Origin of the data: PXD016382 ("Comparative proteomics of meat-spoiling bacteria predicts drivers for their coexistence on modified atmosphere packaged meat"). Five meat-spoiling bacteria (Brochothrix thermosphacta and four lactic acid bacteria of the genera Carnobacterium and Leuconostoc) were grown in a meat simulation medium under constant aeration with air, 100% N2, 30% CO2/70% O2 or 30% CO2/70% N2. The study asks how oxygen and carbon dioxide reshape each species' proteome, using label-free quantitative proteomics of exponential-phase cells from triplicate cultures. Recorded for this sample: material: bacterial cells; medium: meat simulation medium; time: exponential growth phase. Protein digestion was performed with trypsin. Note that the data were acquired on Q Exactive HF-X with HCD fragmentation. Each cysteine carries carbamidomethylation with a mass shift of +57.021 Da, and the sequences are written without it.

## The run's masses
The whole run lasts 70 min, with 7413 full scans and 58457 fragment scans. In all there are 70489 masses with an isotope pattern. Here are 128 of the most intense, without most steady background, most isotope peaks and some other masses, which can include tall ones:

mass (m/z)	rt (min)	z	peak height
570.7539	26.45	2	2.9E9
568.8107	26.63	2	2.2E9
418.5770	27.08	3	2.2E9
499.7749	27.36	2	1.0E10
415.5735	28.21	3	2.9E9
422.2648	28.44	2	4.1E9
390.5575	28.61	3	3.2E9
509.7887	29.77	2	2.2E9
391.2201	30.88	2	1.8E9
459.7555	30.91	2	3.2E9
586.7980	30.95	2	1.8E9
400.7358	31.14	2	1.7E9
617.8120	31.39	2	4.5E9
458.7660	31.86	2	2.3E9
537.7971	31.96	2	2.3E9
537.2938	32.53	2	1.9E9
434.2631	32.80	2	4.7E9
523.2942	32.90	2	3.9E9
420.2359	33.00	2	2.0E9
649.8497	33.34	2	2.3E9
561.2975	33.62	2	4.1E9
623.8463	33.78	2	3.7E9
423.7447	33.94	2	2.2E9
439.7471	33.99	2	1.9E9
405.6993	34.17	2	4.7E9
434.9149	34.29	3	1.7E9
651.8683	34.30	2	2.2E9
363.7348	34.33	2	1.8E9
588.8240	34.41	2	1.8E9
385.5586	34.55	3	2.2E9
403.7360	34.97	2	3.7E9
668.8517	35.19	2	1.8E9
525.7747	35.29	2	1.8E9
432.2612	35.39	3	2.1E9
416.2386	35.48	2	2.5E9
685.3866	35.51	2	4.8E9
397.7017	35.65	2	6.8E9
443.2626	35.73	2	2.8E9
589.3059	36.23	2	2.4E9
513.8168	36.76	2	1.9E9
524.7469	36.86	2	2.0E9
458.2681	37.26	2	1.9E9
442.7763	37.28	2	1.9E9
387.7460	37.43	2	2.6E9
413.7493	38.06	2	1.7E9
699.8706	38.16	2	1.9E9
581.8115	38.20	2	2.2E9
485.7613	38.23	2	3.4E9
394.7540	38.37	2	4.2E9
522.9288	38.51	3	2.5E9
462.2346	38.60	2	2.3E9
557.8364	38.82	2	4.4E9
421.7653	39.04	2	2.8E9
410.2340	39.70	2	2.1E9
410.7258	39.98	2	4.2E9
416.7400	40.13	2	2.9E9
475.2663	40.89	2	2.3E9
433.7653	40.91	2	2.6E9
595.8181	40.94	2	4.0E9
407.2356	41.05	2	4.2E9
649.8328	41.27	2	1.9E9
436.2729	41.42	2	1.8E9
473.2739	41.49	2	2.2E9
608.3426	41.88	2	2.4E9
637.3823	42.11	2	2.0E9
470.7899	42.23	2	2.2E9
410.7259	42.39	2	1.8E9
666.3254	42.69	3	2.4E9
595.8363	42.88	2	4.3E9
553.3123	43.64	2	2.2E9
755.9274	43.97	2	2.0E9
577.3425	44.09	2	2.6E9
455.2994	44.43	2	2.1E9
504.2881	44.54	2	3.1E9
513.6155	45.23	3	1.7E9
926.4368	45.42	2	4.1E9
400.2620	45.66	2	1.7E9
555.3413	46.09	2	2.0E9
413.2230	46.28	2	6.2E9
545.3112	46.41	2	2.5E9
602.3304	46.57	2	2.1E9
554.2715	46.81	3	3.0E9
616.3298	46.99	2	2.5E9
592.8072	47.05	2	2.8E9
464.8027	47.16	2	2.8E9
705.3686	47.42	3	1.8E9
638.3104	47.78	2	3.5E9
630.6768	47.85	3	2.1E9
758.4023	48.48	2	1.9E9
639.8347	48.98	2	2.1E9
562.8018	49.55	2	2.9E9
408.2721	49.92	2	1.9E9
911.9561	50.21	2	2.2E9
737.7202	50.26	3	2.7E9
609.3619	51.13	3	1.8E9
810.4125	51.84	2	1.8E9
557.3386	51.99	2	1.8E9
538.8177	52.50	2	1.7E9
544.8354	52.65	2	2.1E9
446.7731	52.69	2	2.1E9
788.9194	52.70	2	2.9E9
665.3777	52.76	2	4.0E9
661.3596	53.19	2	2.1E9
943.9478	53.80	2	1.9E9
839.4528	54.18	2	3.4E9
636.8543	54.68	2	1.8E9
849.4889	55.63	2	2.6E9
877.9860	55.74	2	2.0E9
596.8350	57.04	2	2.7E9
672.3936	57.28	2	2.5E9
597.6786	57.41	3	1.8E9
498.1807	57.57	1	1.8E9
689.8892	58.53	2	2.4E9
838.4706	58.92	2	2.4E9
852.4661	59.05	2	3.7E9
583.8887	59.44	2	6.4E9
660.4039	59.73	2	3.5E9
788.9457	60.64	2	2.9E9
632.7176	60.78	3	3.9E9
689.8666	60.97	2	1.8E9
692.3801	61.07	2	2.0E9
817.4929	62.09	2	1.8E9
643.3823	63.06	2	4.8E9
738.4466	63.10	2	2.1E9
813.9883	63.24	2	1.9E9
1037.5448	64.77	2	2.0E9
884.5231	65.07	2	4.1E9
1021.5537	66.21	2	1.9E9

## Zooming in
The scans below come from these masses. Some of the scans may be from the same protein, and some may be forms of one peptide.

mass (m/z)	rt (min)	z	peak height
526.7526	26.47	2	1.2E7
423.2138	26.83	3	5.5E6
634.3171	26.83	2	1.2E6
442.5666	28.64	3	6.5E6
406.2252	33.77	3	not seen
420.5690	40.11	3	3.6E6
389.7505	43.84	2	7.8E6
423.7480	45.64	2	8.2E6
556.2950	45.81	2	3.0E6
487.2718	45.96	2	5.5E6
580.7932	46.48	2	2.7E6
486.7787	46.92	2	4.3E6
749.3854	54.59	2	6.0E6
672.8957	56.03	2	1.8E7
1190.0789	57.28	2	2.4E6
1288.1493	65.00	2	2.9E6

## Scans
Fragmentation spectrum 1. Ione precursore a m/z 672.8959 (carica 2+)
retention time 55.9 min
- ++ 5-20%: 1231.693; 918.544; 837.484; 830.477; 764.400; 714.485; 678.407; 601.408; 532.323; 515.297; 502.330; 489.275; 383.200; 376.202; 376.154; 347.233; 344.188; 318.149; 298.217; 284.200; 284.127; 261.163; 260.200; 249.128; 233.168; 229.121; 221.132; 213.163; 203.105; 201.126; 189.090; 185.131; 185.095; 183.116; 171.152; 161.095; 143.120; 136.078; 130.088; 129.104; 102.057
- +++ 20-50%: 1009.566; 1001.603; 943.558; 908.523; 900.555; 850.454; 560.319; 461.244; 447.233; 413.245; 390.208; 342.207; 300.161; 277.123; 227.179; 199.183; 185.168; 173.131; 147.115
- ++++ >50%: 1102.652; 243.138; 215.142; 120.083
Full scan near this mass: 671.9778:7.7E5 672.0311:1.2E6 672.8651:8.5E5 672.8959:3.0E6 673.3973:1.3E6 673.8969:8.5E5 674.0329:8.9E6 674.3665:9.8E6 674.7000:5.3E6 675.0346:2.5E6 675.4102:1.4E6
Best match: IETTGELVELIK (99%)
From: Ribosomal RNA small subunit methyltransferase H (rsmH, A0A1D2KU25)
Fragment ions:
ion	m/z
b2	243.138
a2	215.142
y10	1102.652
y8	900.555
y1	147.115
int(ELV)	342.207
y9	1001.603
int(GEL)	300.161
y4	502.330
y1-NH3	130.088
y1-H2O	129.104
y6	714.485
imm. E	102.057
y11	1231.693
y2	260.200
b3	344.188

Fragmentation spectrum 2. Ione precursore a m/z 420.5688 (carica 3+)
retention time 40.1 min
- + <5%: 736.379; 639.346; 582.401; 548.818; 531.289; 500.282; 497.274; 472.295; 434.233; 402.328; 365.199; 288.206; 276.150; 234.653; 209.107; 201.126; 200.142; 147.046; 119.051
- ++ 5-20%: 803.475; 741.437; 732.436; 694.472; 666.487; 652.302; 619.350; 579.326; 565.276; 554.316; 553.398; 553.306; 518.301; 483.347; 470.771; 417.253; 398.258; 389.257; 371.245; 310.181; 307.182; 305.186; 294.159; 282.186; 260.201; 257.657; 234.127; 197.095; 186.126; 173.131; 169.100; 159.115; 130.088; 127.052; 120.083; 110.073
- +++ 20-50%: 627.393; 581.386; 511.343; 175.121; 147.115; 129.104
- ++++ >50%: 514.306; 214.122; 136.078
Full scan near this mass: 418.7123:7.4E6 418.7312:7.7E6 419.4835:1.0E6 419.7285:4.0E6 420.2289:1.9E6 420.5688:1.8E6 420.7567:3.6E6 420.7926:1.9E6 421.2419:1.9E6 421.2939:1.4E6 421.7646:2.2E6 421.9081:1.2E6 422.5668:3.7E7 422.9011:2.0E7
Best match: YGVHALTETIR (99%)
From: Oxidoreductase (BTBSAS_20087, A0A2X0S1G7)
Fragment ions:
ion	m/z
imm. Y	136.078
y1	175.121
imm. H	110.073
y3	389.257
y5	619.350
y8++	470.771
y7	803.475
y5++	310.181
y4	518.301
y6	732.436
y3-H2O++	186.126
y3-H2O	371.245
int(GVH)	294.159
int(GVHA)	365.199
y2	288.206
y10++	548.818
Probable second peptide in the scan: RIGALVSMETGK (3+, m/z 421.24): y1 147.115, y3 305.186, b4 398.258, y4 434.233, b5 511.343, y5 565.276, y6 652.302

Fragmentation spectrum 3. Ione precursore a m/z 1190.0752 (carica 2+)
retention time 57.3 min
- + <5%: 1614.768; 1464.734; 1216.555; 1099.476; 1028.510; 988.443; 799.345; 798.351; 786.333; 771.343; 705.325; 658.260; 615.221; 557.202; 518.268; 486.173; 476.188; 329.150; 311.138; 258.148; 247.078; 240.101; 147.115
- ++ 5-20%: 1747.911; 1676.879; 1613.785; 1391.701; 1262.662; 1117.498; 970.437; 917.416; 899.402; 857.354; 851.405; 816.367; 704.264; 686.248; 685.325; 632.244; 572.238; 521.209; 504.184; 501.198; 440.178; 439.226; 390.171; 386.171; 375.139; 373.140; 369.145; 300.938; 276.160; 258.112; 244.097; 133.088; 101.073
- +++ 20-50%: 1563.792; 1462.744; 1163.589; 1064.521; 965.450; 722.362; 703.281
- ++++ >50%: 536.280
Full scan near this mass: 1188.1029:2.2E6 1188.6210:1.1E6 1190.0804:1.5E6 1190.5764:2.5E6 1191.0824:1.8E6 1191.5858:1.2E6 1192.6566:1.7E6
Best match: MDQEQALTAEVVVNEWPYEK (99%)
From: Ribosomal RNA small subunit methyltransferase H (rsmH, A0A1D2KU25)
Fragment ions:
ion	m/z
y4	536.280
y5	722.362
y13	1563.792
y7	965.450
b6	703.281
y9	1163.589
y8	1064.521
y12	1462.744
y11	1391.701
b3	375.139
y10	1262.662
b7	816.367
b4	504.184
y14	1676.879
int(QE)	258.112
int(PYE)	390.171
b5	632.244
imm. Q	101.073
y15	1747.911
y6	851.405
int(QEQ)	386.171
b8	917.416
int(DQE)	373.140
int(DQ)	244.097
b9-H2O	970.437
b10	1117.498
int(DQEQ)	501.198
y2	276.160
b8-H2O	899.402
y3	439.226
y2-H2O	258.148
b7-NH3	799.345
b2	247.078
y1	147.115
y4-H2O	518.268
b4-H2O	486.173
int(EQA-H2O)	311.138
int(EQA)	329.150
b7-H2O	798.351
int(QE-H2O)	240.101
b5-NH3	615.221
a4	476.188

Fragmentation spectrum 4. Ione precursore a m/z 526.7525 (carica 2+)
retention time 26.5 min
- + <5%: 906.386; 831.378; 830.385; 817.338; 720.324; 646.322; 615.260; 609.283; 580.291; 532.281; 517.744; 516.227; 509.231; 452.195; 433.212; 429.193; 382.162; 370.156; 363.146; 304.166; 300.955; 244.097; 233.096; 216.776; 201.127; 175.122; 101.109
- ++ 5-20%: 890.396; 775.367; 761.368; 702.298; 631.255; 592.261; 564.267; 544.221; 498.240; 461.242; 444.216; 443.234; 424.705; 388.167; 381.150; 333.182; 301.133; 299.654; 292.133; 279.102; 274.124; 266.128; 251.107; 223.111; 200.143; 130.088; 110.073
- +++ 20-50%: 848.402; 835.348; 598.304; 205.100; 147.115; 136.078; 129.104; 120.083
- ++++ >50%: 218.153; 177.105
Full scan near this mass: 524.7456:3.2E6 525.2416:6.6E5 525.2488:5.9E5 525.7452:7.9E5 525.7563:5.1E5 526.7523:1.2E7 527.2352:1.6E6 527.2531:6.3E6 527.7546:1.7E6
Best match: GFSYHQDAK (99%)
From: Ribosomal RNA small subunit methyltransferase H (rsmH, A0A1D2KU25)
Fragment ions:
ion	m/z
a2	177.105
y2	218.153
imm. F	120.083
y7	848.402
y5	598.304
imm. Y	136.078
y1-H2O	129.104
b2	205.100
y1	147.115
b7	835.348
y7++	424.705
y1-NH3	130.088
y6	761.368
y4	461.242
b3	292.133
imm. H	110.073
int(SY-CO)	223.111
a5	564.267
b3-H2O	274.124
int(YHQD)	544.221
y2-H2O	200.143
b5	592.261
int(SY)	251.107
int(HQ)	266.128
y3	333.182
y4-NH3	444.216
y8++	498.240
y4-H2O	443.234
int(SYH)	388.167
y5++	299.654
int(YH)	301.133
int(SYHQ)	516.227
y2-NH3	201.127
b6	720.324
y7-H2O	830.385
int(HQDA)	452.195
int(SY-H2O)	233.096
b8	906.386
int(YHQ)	429.193
int(SYH-H2O)	370.156
parent-H2O++	517.744
y7-NH3	831.378
y5-H2O	580.291
int(QD)	244.097
b7-H2O	817.338
imm. K	101.109

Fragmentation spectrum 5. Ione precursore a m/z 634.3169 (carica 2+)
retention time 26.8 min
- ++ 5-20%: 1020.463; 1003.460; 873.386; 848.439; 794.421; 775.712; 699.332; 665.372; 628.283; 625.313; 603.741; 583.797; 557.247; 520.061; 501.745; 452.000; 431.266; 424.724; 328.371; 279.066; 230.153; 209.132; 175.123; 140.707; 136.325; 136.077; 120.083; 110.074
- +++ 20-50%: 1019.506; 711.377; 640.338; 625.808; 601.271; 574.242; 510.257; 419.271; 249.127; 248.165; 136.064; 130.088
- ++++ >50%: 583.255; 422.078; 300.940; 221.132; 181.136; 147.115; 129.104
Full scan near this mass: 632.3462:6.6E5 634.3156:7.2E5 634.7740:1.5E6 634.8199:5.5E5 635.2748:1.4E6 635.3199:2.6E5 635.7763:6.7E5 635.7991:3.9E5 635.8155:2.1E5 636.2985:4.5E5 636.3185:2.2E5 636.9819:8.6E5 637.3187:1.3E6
Best match: TFGNHAAYSATK (99%)
From: Oxidoreductase (BTBSAS_20087, A0A2X0S1G7)
Fragment ions:
ion	m/z
y1-H2O	129.104
a2	221.132
y1	147.115
y2	248.165
y1-NH3	130.088
y10++	510.257
y7	711.377
parent-NH3++	625.808
y6	640.338
y10	1019.506
b2	249.127
imm. Y	136.077
y11++	583.797
y8++	424.724
parent-H2O++	625.313
y8	848.439
b10	1020.463
y2-H2O	230.153
imm. F	120.083
imm. H	110.074
y10-NH3++	501.745
b7	699.332

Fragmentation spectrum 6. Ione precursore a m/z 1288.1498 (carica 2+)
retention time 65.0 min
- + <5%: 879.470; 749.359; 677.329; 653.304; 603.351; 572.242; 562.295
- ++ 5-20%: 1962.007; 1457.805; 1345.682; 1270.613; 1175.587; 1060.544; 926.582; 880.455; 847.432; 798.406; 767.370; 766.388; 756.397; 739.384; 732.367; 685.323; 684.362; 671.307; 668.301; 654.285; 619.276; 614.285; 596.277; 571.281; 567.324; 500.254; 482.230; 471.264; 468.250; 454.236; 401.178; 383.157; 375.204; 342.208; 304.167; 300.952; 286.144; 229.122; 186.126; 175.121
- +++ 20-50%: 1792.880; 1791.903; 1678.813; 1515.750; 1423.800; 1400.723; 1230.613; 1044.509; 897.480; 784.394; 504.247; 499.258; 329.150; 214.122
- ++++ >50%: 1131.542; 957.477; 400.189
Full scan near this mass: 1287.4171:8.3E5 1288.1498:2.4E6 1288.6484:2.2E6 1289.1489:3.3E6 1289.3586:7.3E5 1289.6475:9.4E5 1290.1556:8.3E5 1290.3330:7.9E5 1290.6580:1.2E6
Best match: NVDAVDGILYDLGVSSPQLDEAER (99%)
From: Ribosomal RNA small subunit methyltransferase H (rsmH, A0A1D2KU25)
Fragment ions:
ion	m/z
y10	1131.542
y8	957.477
b4	400.189
b8	784.394
y9	1044.509
y15	1678.813
y14	1515.750
y16	1791.903
y13	1400.723
b5	499.258
b2	214.122
b3	329.150
y11	1230.613
y4	504.247
b9	897.480
y5	619.276
b7	671.307
b8-NH3	767.370
a2	186.126
y1	175.121
int(VDA)	286.144
b6	614.285
b7-NH3	654.285
a8	756.397
y3	375.204
b10	1060.544
a5	471.264
y6	732.367
b8-H2O	766.388
b9-NH3	880.455
b5-NH3	482.230
y2	304.167
int(DL)	229.122
y12-NH3	1270.613
y18	1962.007
b13	1345.682
int(PQLD)	454.236
b6-H2O	596.277
b7-H2O	653.304
b9-H2O	879.470

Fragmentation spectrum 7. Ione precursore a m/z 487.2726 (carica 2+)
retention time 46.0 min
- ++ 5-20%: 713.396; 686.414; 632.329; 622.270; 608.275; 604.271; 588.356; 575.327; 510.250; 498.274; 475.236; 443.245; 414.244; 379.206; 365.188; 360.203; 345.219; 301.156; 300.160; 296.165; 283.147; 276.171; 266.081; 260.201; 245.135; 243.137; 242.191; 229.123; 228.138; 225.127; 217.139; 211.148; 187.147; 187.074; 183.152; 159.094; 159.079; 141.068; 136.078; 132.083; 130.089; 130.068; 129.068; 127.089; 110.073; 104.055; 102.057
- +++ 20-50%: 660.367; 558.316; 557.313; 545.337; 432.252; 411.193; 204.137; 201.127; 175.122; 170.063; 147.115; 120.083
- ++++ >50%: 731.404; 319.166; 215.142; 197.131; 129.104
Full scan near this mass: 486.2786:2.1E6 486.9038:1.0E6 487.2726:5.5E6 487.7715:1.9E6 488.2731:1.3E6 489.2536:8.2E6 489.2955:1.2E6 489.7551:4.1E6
Best match: EIADLLN[+0.9840]GK (99%)
From: Glycoside hydrolase family 1 protein (CNY62_08035, A0A1D2KCZ2)
Fragment ions:
ion	m/z
a2	215.142
y3	319.166
y1-H2O	129.104
y7	731.404
y2	204.137
y4	432.252
y6	660.367
y5	545.337
b4-H2O	411.193
y1	147.115
int(DL-CO)	201.127
int(AD)	187.074
int(IAD)	300.160
b2-H2O	225.127
b2	243.137
int(DL)	229.123
y1-NH3	130.089
b3-H2O	296.165
a1	102.057
y3-H2O	301.156
y7-H2O	713.396
int(AD-CO)	159.079
y4-H2O	414.244

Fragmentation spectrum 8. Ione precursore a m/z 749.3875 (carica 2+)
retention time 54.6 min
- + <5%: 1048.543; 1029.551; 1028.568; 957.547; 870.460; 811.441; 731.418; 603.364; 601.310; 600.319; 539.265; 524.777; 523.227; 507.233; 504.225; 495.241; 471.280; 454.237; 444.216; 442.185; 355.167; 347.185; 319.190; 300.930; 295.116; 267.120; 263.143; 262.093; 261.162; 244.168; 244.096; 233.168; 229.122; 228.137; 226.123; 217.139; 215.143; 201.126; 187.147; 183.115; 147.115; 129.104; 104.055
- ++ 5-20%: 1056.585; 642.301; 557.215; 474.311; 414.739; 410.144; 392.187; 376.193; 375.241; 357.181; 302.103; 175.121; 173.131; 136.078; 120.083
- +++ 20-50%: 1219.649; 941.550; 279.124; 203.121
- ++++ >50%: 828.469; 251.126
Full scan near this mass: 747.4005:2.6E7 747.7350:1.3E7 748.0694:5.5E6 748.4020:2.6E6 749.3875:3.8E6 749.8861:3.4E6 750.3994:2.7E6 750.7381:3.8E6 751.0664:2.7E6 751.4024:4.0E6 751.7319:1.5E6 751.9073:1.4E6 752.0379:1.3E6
Best match: FMYDLPQEVSIR (99%)
From: Oxidoreductase (BTBSAS_20087, A0A2X0S1G7)
Fragment ions:
ion	m/z
y7	828.469
a2	251.126
y10	1219.649
b2	279.124
y8	941.550
imm. F	120.083
y9	1056.585
imm. Y	136.078
b4	557.215
int(MYD)	410.144
y7++	414.739
y1	175.121
y3	375.241
int(YDL)	392.187
y4	474.311
int(SI-CO)	173.131
int(QEV)	357.181
y6	731.418
y8++	471.280
int(SI)	201.126
int(MY-CO)	267.120
imm. M	104.055
int(MYDL)	523.227
int(SI-H2O)	183.115
int(PQ)	226.123
b3	442.185
int(DLPQ)	454.237
y7-NH3	811.441
int(PQE)	355.167
int(MY)	295.116
int(QEVS)	444.216
int(DL)	229.122

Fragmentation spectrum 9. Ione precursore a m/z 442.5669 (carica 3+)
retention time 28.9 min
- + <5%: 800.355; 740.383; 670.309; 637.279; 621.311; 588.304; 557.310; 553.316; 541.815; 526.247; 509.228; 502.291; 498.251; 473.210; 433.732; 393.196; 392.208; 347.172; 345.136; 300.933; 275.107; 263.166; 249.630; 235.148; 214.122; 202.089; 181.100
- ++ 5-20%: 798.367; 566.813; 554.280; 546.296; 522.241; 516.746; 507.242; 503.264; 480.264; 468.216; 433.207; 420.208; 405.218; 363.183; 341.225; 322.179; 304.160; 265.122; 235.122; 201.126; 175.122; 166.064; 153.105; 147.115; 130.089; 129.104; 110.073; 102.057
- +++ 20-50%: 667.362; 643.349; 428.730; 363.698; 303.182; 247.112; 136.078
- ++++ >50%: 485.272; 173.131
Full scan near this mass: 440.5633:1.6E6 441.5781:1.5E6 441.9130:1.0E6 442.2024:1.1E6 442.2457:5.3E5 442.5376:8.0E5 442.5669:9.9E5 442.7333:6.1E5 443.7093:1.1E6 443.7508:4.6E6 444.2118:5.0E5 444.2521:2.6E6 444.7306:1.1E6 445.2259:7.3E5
Best match: no peptide assigned

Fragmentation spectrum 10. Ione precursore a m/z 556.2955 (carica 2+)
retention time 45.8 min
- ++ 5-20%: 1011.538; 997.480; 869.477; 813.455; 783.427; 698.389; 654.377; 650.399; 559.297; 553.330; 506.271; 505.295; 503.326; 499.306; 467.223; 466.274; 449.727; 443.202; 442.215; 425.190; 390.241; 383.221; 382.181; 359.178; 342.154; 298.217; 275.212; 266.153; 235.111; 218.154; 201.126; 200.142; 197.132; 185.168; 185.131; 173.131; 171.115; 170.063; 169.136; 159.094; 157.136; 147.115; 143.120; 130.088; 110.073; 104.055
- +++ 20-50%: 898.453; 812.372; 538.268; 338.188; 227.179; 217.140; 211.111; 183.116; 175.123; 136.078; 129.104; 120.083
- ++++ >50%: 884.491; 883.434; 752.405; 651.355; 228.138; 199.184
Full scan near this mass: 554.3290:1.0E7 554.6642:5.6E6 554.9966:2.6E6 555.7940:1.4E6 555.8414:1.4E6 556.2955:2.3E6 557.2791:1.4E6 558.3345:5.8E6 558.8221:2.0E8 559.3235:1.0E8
Best match: LNMTLAEYR selected as M+1 (99%)
From: Putative metal-dependent HD phosphohydrolase (BTBSAS_20056, A0A2X0QCG2)
Fragment ions:
ion	m/z
b2	228.138
y7	883.434
y6	752.405
y5	651.355
y4	538.268
y2	338.188
imm. Y	136.078
b2-NH3	211.111
y1	175.123
y8	997.480
a2	200.142
b4-NH3	443.202
imm. M	104.055
y7++	442.215
int(LA-CO)	157.136
y3	467.223
b3	359.178
b3-NH3	342.154
int(LA)	185.131

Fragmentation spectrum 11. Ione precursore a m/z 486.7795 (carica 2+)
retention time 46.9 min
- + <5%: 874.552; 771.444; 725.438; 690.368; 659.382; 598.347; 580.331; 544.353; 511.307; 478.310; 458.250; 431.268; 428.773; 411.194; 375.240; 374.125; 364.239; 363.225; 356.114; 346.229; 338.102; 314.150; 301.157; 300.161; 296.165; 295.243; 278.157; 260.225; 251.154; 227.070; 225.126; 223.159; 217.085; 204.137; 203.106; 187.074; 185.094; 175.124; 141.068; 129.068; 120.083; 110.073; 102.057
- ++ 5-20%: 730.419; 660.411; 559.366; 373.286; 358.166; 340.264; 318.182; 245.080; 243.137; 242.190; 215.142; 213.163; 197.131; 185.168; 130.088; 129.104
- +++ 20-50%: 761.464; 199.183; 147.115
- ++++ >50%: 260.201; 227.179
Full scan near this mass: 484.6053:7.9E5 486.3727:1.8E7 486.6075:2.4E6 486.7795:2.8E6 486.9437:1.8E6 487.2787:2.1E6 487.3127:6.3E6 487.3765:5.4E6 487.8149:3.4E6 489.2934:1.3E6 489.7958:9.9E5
Relative to scan 7, this peptide measures about 0.99 Da lighter. Recurring here: scan 7's b2, y1 and y2. Moved by the same mass: scan 7's y3 to 318.182, y4 to 431.268, y5 to 544.353, y6 to 659.382, y7 to 730.419.
Best match: EIADLLNGK (99%)
From: Glycoside hydrolase family 1 protein (CNY62_08035, A0A1D2KCZ2)
Fragment ions:
ion	m/z
y1	147.115
y1-H2O	129.104
a2	215.142
b2	243.137
y1-NH3	130.088
y7	730.419
y3	318.182
y6	659.382
y5	544.353
y4	431.268
a1	102.057
b2-H2O	225.126
b4-H2O	411.194
b3-H2O	296.165
int(IAD)	300.161
y2	204.137
y3-NH3	301.157

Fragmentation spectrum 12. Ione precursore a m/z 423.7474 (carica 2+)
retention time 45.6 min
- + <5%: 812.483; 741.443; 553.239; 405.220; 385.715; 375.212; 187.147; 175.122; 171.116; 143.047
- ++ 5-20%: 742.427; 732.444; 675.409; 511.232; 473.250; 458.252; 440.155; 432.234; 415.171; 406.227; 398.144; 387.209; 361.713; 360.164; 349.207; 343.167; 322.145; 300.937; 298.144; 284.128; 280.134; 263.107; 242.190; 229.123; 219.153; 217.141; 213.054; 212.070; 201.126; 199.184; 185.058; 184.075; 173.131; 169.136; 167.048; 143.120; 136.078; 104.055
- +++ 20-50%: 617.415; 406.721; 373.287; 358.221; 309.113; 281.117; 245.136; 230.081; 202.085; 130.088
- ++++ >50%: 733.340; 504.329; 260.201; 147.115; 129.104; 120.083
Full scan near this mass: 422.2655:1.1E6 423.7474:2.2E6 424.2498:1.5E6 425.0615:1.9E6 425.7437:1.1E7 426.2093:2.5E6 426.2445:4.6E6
Best match: NDFPILK (50%); or NDIMLLK (5%); or other (45%)
From: Cysteine desulfurase (sufS, A0A1D2JWC2), if the peptide is right
Fragment ions (first sequence):
ion	m/z
y1	147.115
y2	260.201
imm. F	120.083
y1-NH3	130.088
y3	373.287
b2	230.081
a2	202.085
b2-NH3	213.054
b2-H2O	212.070

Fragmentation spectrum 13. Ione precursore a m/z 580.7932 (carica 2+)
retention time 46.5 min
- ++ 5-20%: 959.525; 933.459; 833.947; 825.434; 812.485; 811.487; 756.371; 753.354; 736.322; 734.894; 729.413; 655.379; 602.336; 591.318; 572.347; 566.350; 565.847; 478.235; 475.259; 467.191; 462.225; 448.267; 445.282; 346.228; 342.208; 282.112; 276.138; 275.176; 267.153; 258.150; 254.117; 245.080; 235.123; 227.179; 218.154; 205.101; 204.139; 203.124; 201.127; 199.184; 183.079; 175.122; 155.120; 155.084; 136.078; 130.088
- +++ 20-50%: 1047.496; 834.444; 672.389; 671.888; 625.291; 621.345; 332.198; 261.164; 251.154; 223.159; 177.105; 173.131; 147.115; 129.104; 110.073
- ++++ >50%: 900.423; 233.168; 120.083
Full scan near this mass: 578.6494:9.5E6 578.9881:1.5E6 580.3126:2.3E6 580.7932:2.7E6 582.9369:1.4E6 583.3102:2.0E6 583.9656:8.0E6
Best match: IFFQYGEEK (99%)
From: Ribosomal RNA small subunit methyltransferase H (rsmH, A0A1D2KU25)
Fragment ions:
ion	m/z
imm. F	120.083
a2	233.168
y7	900.423
y5	625.291
b2	261.164
y1	147.115
y1-H2O	129.104
y8	1047.496
y4	462.225
y1-NH3	130.088
y6	753.354
y6-NH3	736.322
imm. Y	136.078
y2-H2O	258.150

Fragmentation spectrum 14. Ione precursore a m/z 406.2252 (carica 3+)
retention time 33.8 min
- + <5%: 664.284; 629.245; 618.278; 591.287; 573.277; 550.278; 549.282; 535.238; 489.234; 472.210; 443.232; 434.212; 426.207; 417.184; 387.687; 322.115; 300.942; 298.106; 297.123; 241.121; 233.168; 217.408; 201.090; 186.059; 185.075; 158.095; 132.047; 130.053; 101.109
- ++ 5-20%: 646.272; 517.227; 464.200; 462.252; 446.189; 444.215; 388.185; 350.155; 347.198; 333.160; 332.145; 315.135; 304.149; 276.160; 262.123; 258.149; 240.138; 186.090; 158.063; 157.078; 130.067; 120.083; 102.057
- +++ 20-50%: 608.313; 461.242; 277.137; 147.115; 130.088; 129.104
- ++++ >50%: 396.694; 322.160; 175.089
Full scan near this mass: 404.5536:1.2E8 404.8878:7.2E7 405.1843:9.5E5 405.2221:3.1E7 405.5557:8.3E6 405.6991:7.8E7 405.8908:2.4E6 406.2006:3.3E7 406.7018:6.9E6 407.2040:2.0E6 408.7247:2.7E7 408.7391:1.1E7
Best match: no confident match

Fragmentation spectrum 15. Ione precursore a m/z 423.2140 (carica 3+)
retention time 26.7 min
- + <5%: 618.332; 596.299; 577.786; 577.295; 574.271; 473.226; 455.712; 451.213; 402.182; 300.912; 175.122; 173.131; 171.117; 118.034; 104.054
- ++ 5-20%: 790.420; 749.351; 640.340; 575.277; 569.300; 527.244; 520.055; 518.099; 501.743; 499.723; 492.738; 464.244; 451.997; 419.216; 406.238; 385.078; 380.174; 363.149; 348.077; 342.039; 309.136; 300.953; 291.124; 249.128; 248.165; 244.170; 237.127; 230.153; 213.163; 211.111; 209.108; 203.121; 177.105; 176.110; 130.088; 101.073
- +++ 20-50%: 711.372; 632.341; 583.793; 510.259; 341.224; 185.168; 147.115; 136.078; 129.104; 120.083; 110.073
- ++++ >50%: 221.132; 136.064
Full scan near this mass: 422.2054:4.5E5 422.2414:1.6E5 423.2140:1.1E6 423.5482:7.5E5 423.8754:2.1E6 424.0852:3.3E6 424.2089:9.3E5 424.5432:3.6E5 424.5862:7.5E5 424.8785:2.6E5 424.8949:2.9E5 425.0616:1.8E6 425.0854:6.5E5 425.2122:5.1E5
Same neutral mass as scan 5, at another charge and at about the same time. Shared peaks include scan 5's b2, y1, y2, y6, y7, y10++ and y11++.
Best match: TFGNHAAYSATK (99%)
From: Oxidoreductase (BTBSAS_20087, A0A2X0S1G7)
Fragment ions:
ion	m/z
a2	221.132
y10++	510.259
imm. H	110.073
imm. F	120.083
imm. Y	136.078
y1	147.115
y1-H2O	129.104
y7	711.372
y11++	583.793
y6	640.340
y2	248.165
y10-NH3++	501.743
int(GNH)	309.136
y1-NH3	130.088
y4	406.238
int(GNHA)	380.174
y5	569.300
b2	249.128
y11-NH3++	575.277
int(HA)	209.108
y2-H2O	230.153
b4-H2O	402.182

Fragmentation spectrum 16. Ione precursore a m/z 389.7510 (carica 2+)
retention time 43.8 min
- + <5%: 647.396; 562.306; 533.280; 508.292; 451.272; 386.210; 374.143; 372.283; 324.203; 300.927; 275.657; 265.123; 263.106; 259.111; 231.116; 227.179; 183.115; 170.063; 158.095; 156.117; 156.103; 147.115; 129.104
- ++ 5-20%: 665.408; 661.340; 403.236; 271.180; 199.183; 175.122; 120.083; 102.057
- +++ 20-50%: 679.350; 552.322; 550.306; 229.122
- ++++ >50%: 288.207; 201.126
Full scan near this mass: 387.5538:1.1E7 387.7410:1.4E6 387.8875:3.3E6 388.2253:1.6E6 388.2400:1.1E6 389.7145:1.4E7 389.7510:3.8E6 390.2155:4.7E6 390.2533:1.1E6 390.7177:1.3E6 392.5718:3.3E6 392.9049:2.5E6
Best match: unknown

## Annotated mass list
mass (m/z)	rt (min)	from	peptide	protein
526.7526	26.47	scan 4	GFSYHQDAK	rsmH
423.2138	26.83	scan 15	TFGNHAAYSATK	Oxidoreductase (A0A2X0S1G7)
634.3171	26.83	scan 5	TFGNHAAYSATK	Oxidoreductase (A0A2X0S1G7)
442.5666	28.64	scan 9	unknown	-
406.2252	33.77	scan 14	unknown	-
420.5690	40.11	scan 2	YGVHALTETIR	Oxidoreductase (A0A2X0S1G7)
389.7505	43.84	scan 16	unknown	-
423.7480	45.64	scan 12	NDFPILK (uncertain)	sufS, if the peptide is right
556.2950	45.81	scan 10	LNMTLAEYR selected as M+1	Putative metal-dependent HD phosphohydrolase (A0A2X0QCG2)
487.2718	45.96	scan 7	EIADLLN[+0.9840]GK	Glycoside hydrolase family 1 protein (A0A1D2KCZ2)
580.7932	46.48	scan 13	IFFQYGEEK	rsmH
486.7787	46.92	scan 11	EIADLLNGK	Glycoside hydrolase family 1 protein (A0A1D2KCZ2)
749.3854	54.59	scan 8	FMYDLPQEVSIR	Oxidoreductase (A0A2X0S1G7)
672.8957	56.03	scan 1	IETTGELVELIK	rsmH
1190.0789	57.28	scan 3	MDQEQALTAEVVVNEWPYEK	rsmH
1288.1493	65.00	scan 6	NVDAVDGILYDLGVSSPQLDEAER	rsmH

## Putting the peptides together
- Scans 1, 3, 4, 6 and 13: 5 peptides of Ribosomal RNA small subunit methyltransferase H (rsmH, A0A1D2KU25). These scans cover residues 90-122, 127-146, 150-158 and 176-187 of its 311 residues.
- Scans 2, 5, 8 and 15: 3 peptides of Oxidoreductase (BTBSAS_20087, A0A2X0S1G7). These scans cover residues 138-160 and 218-229 of its 240 residues.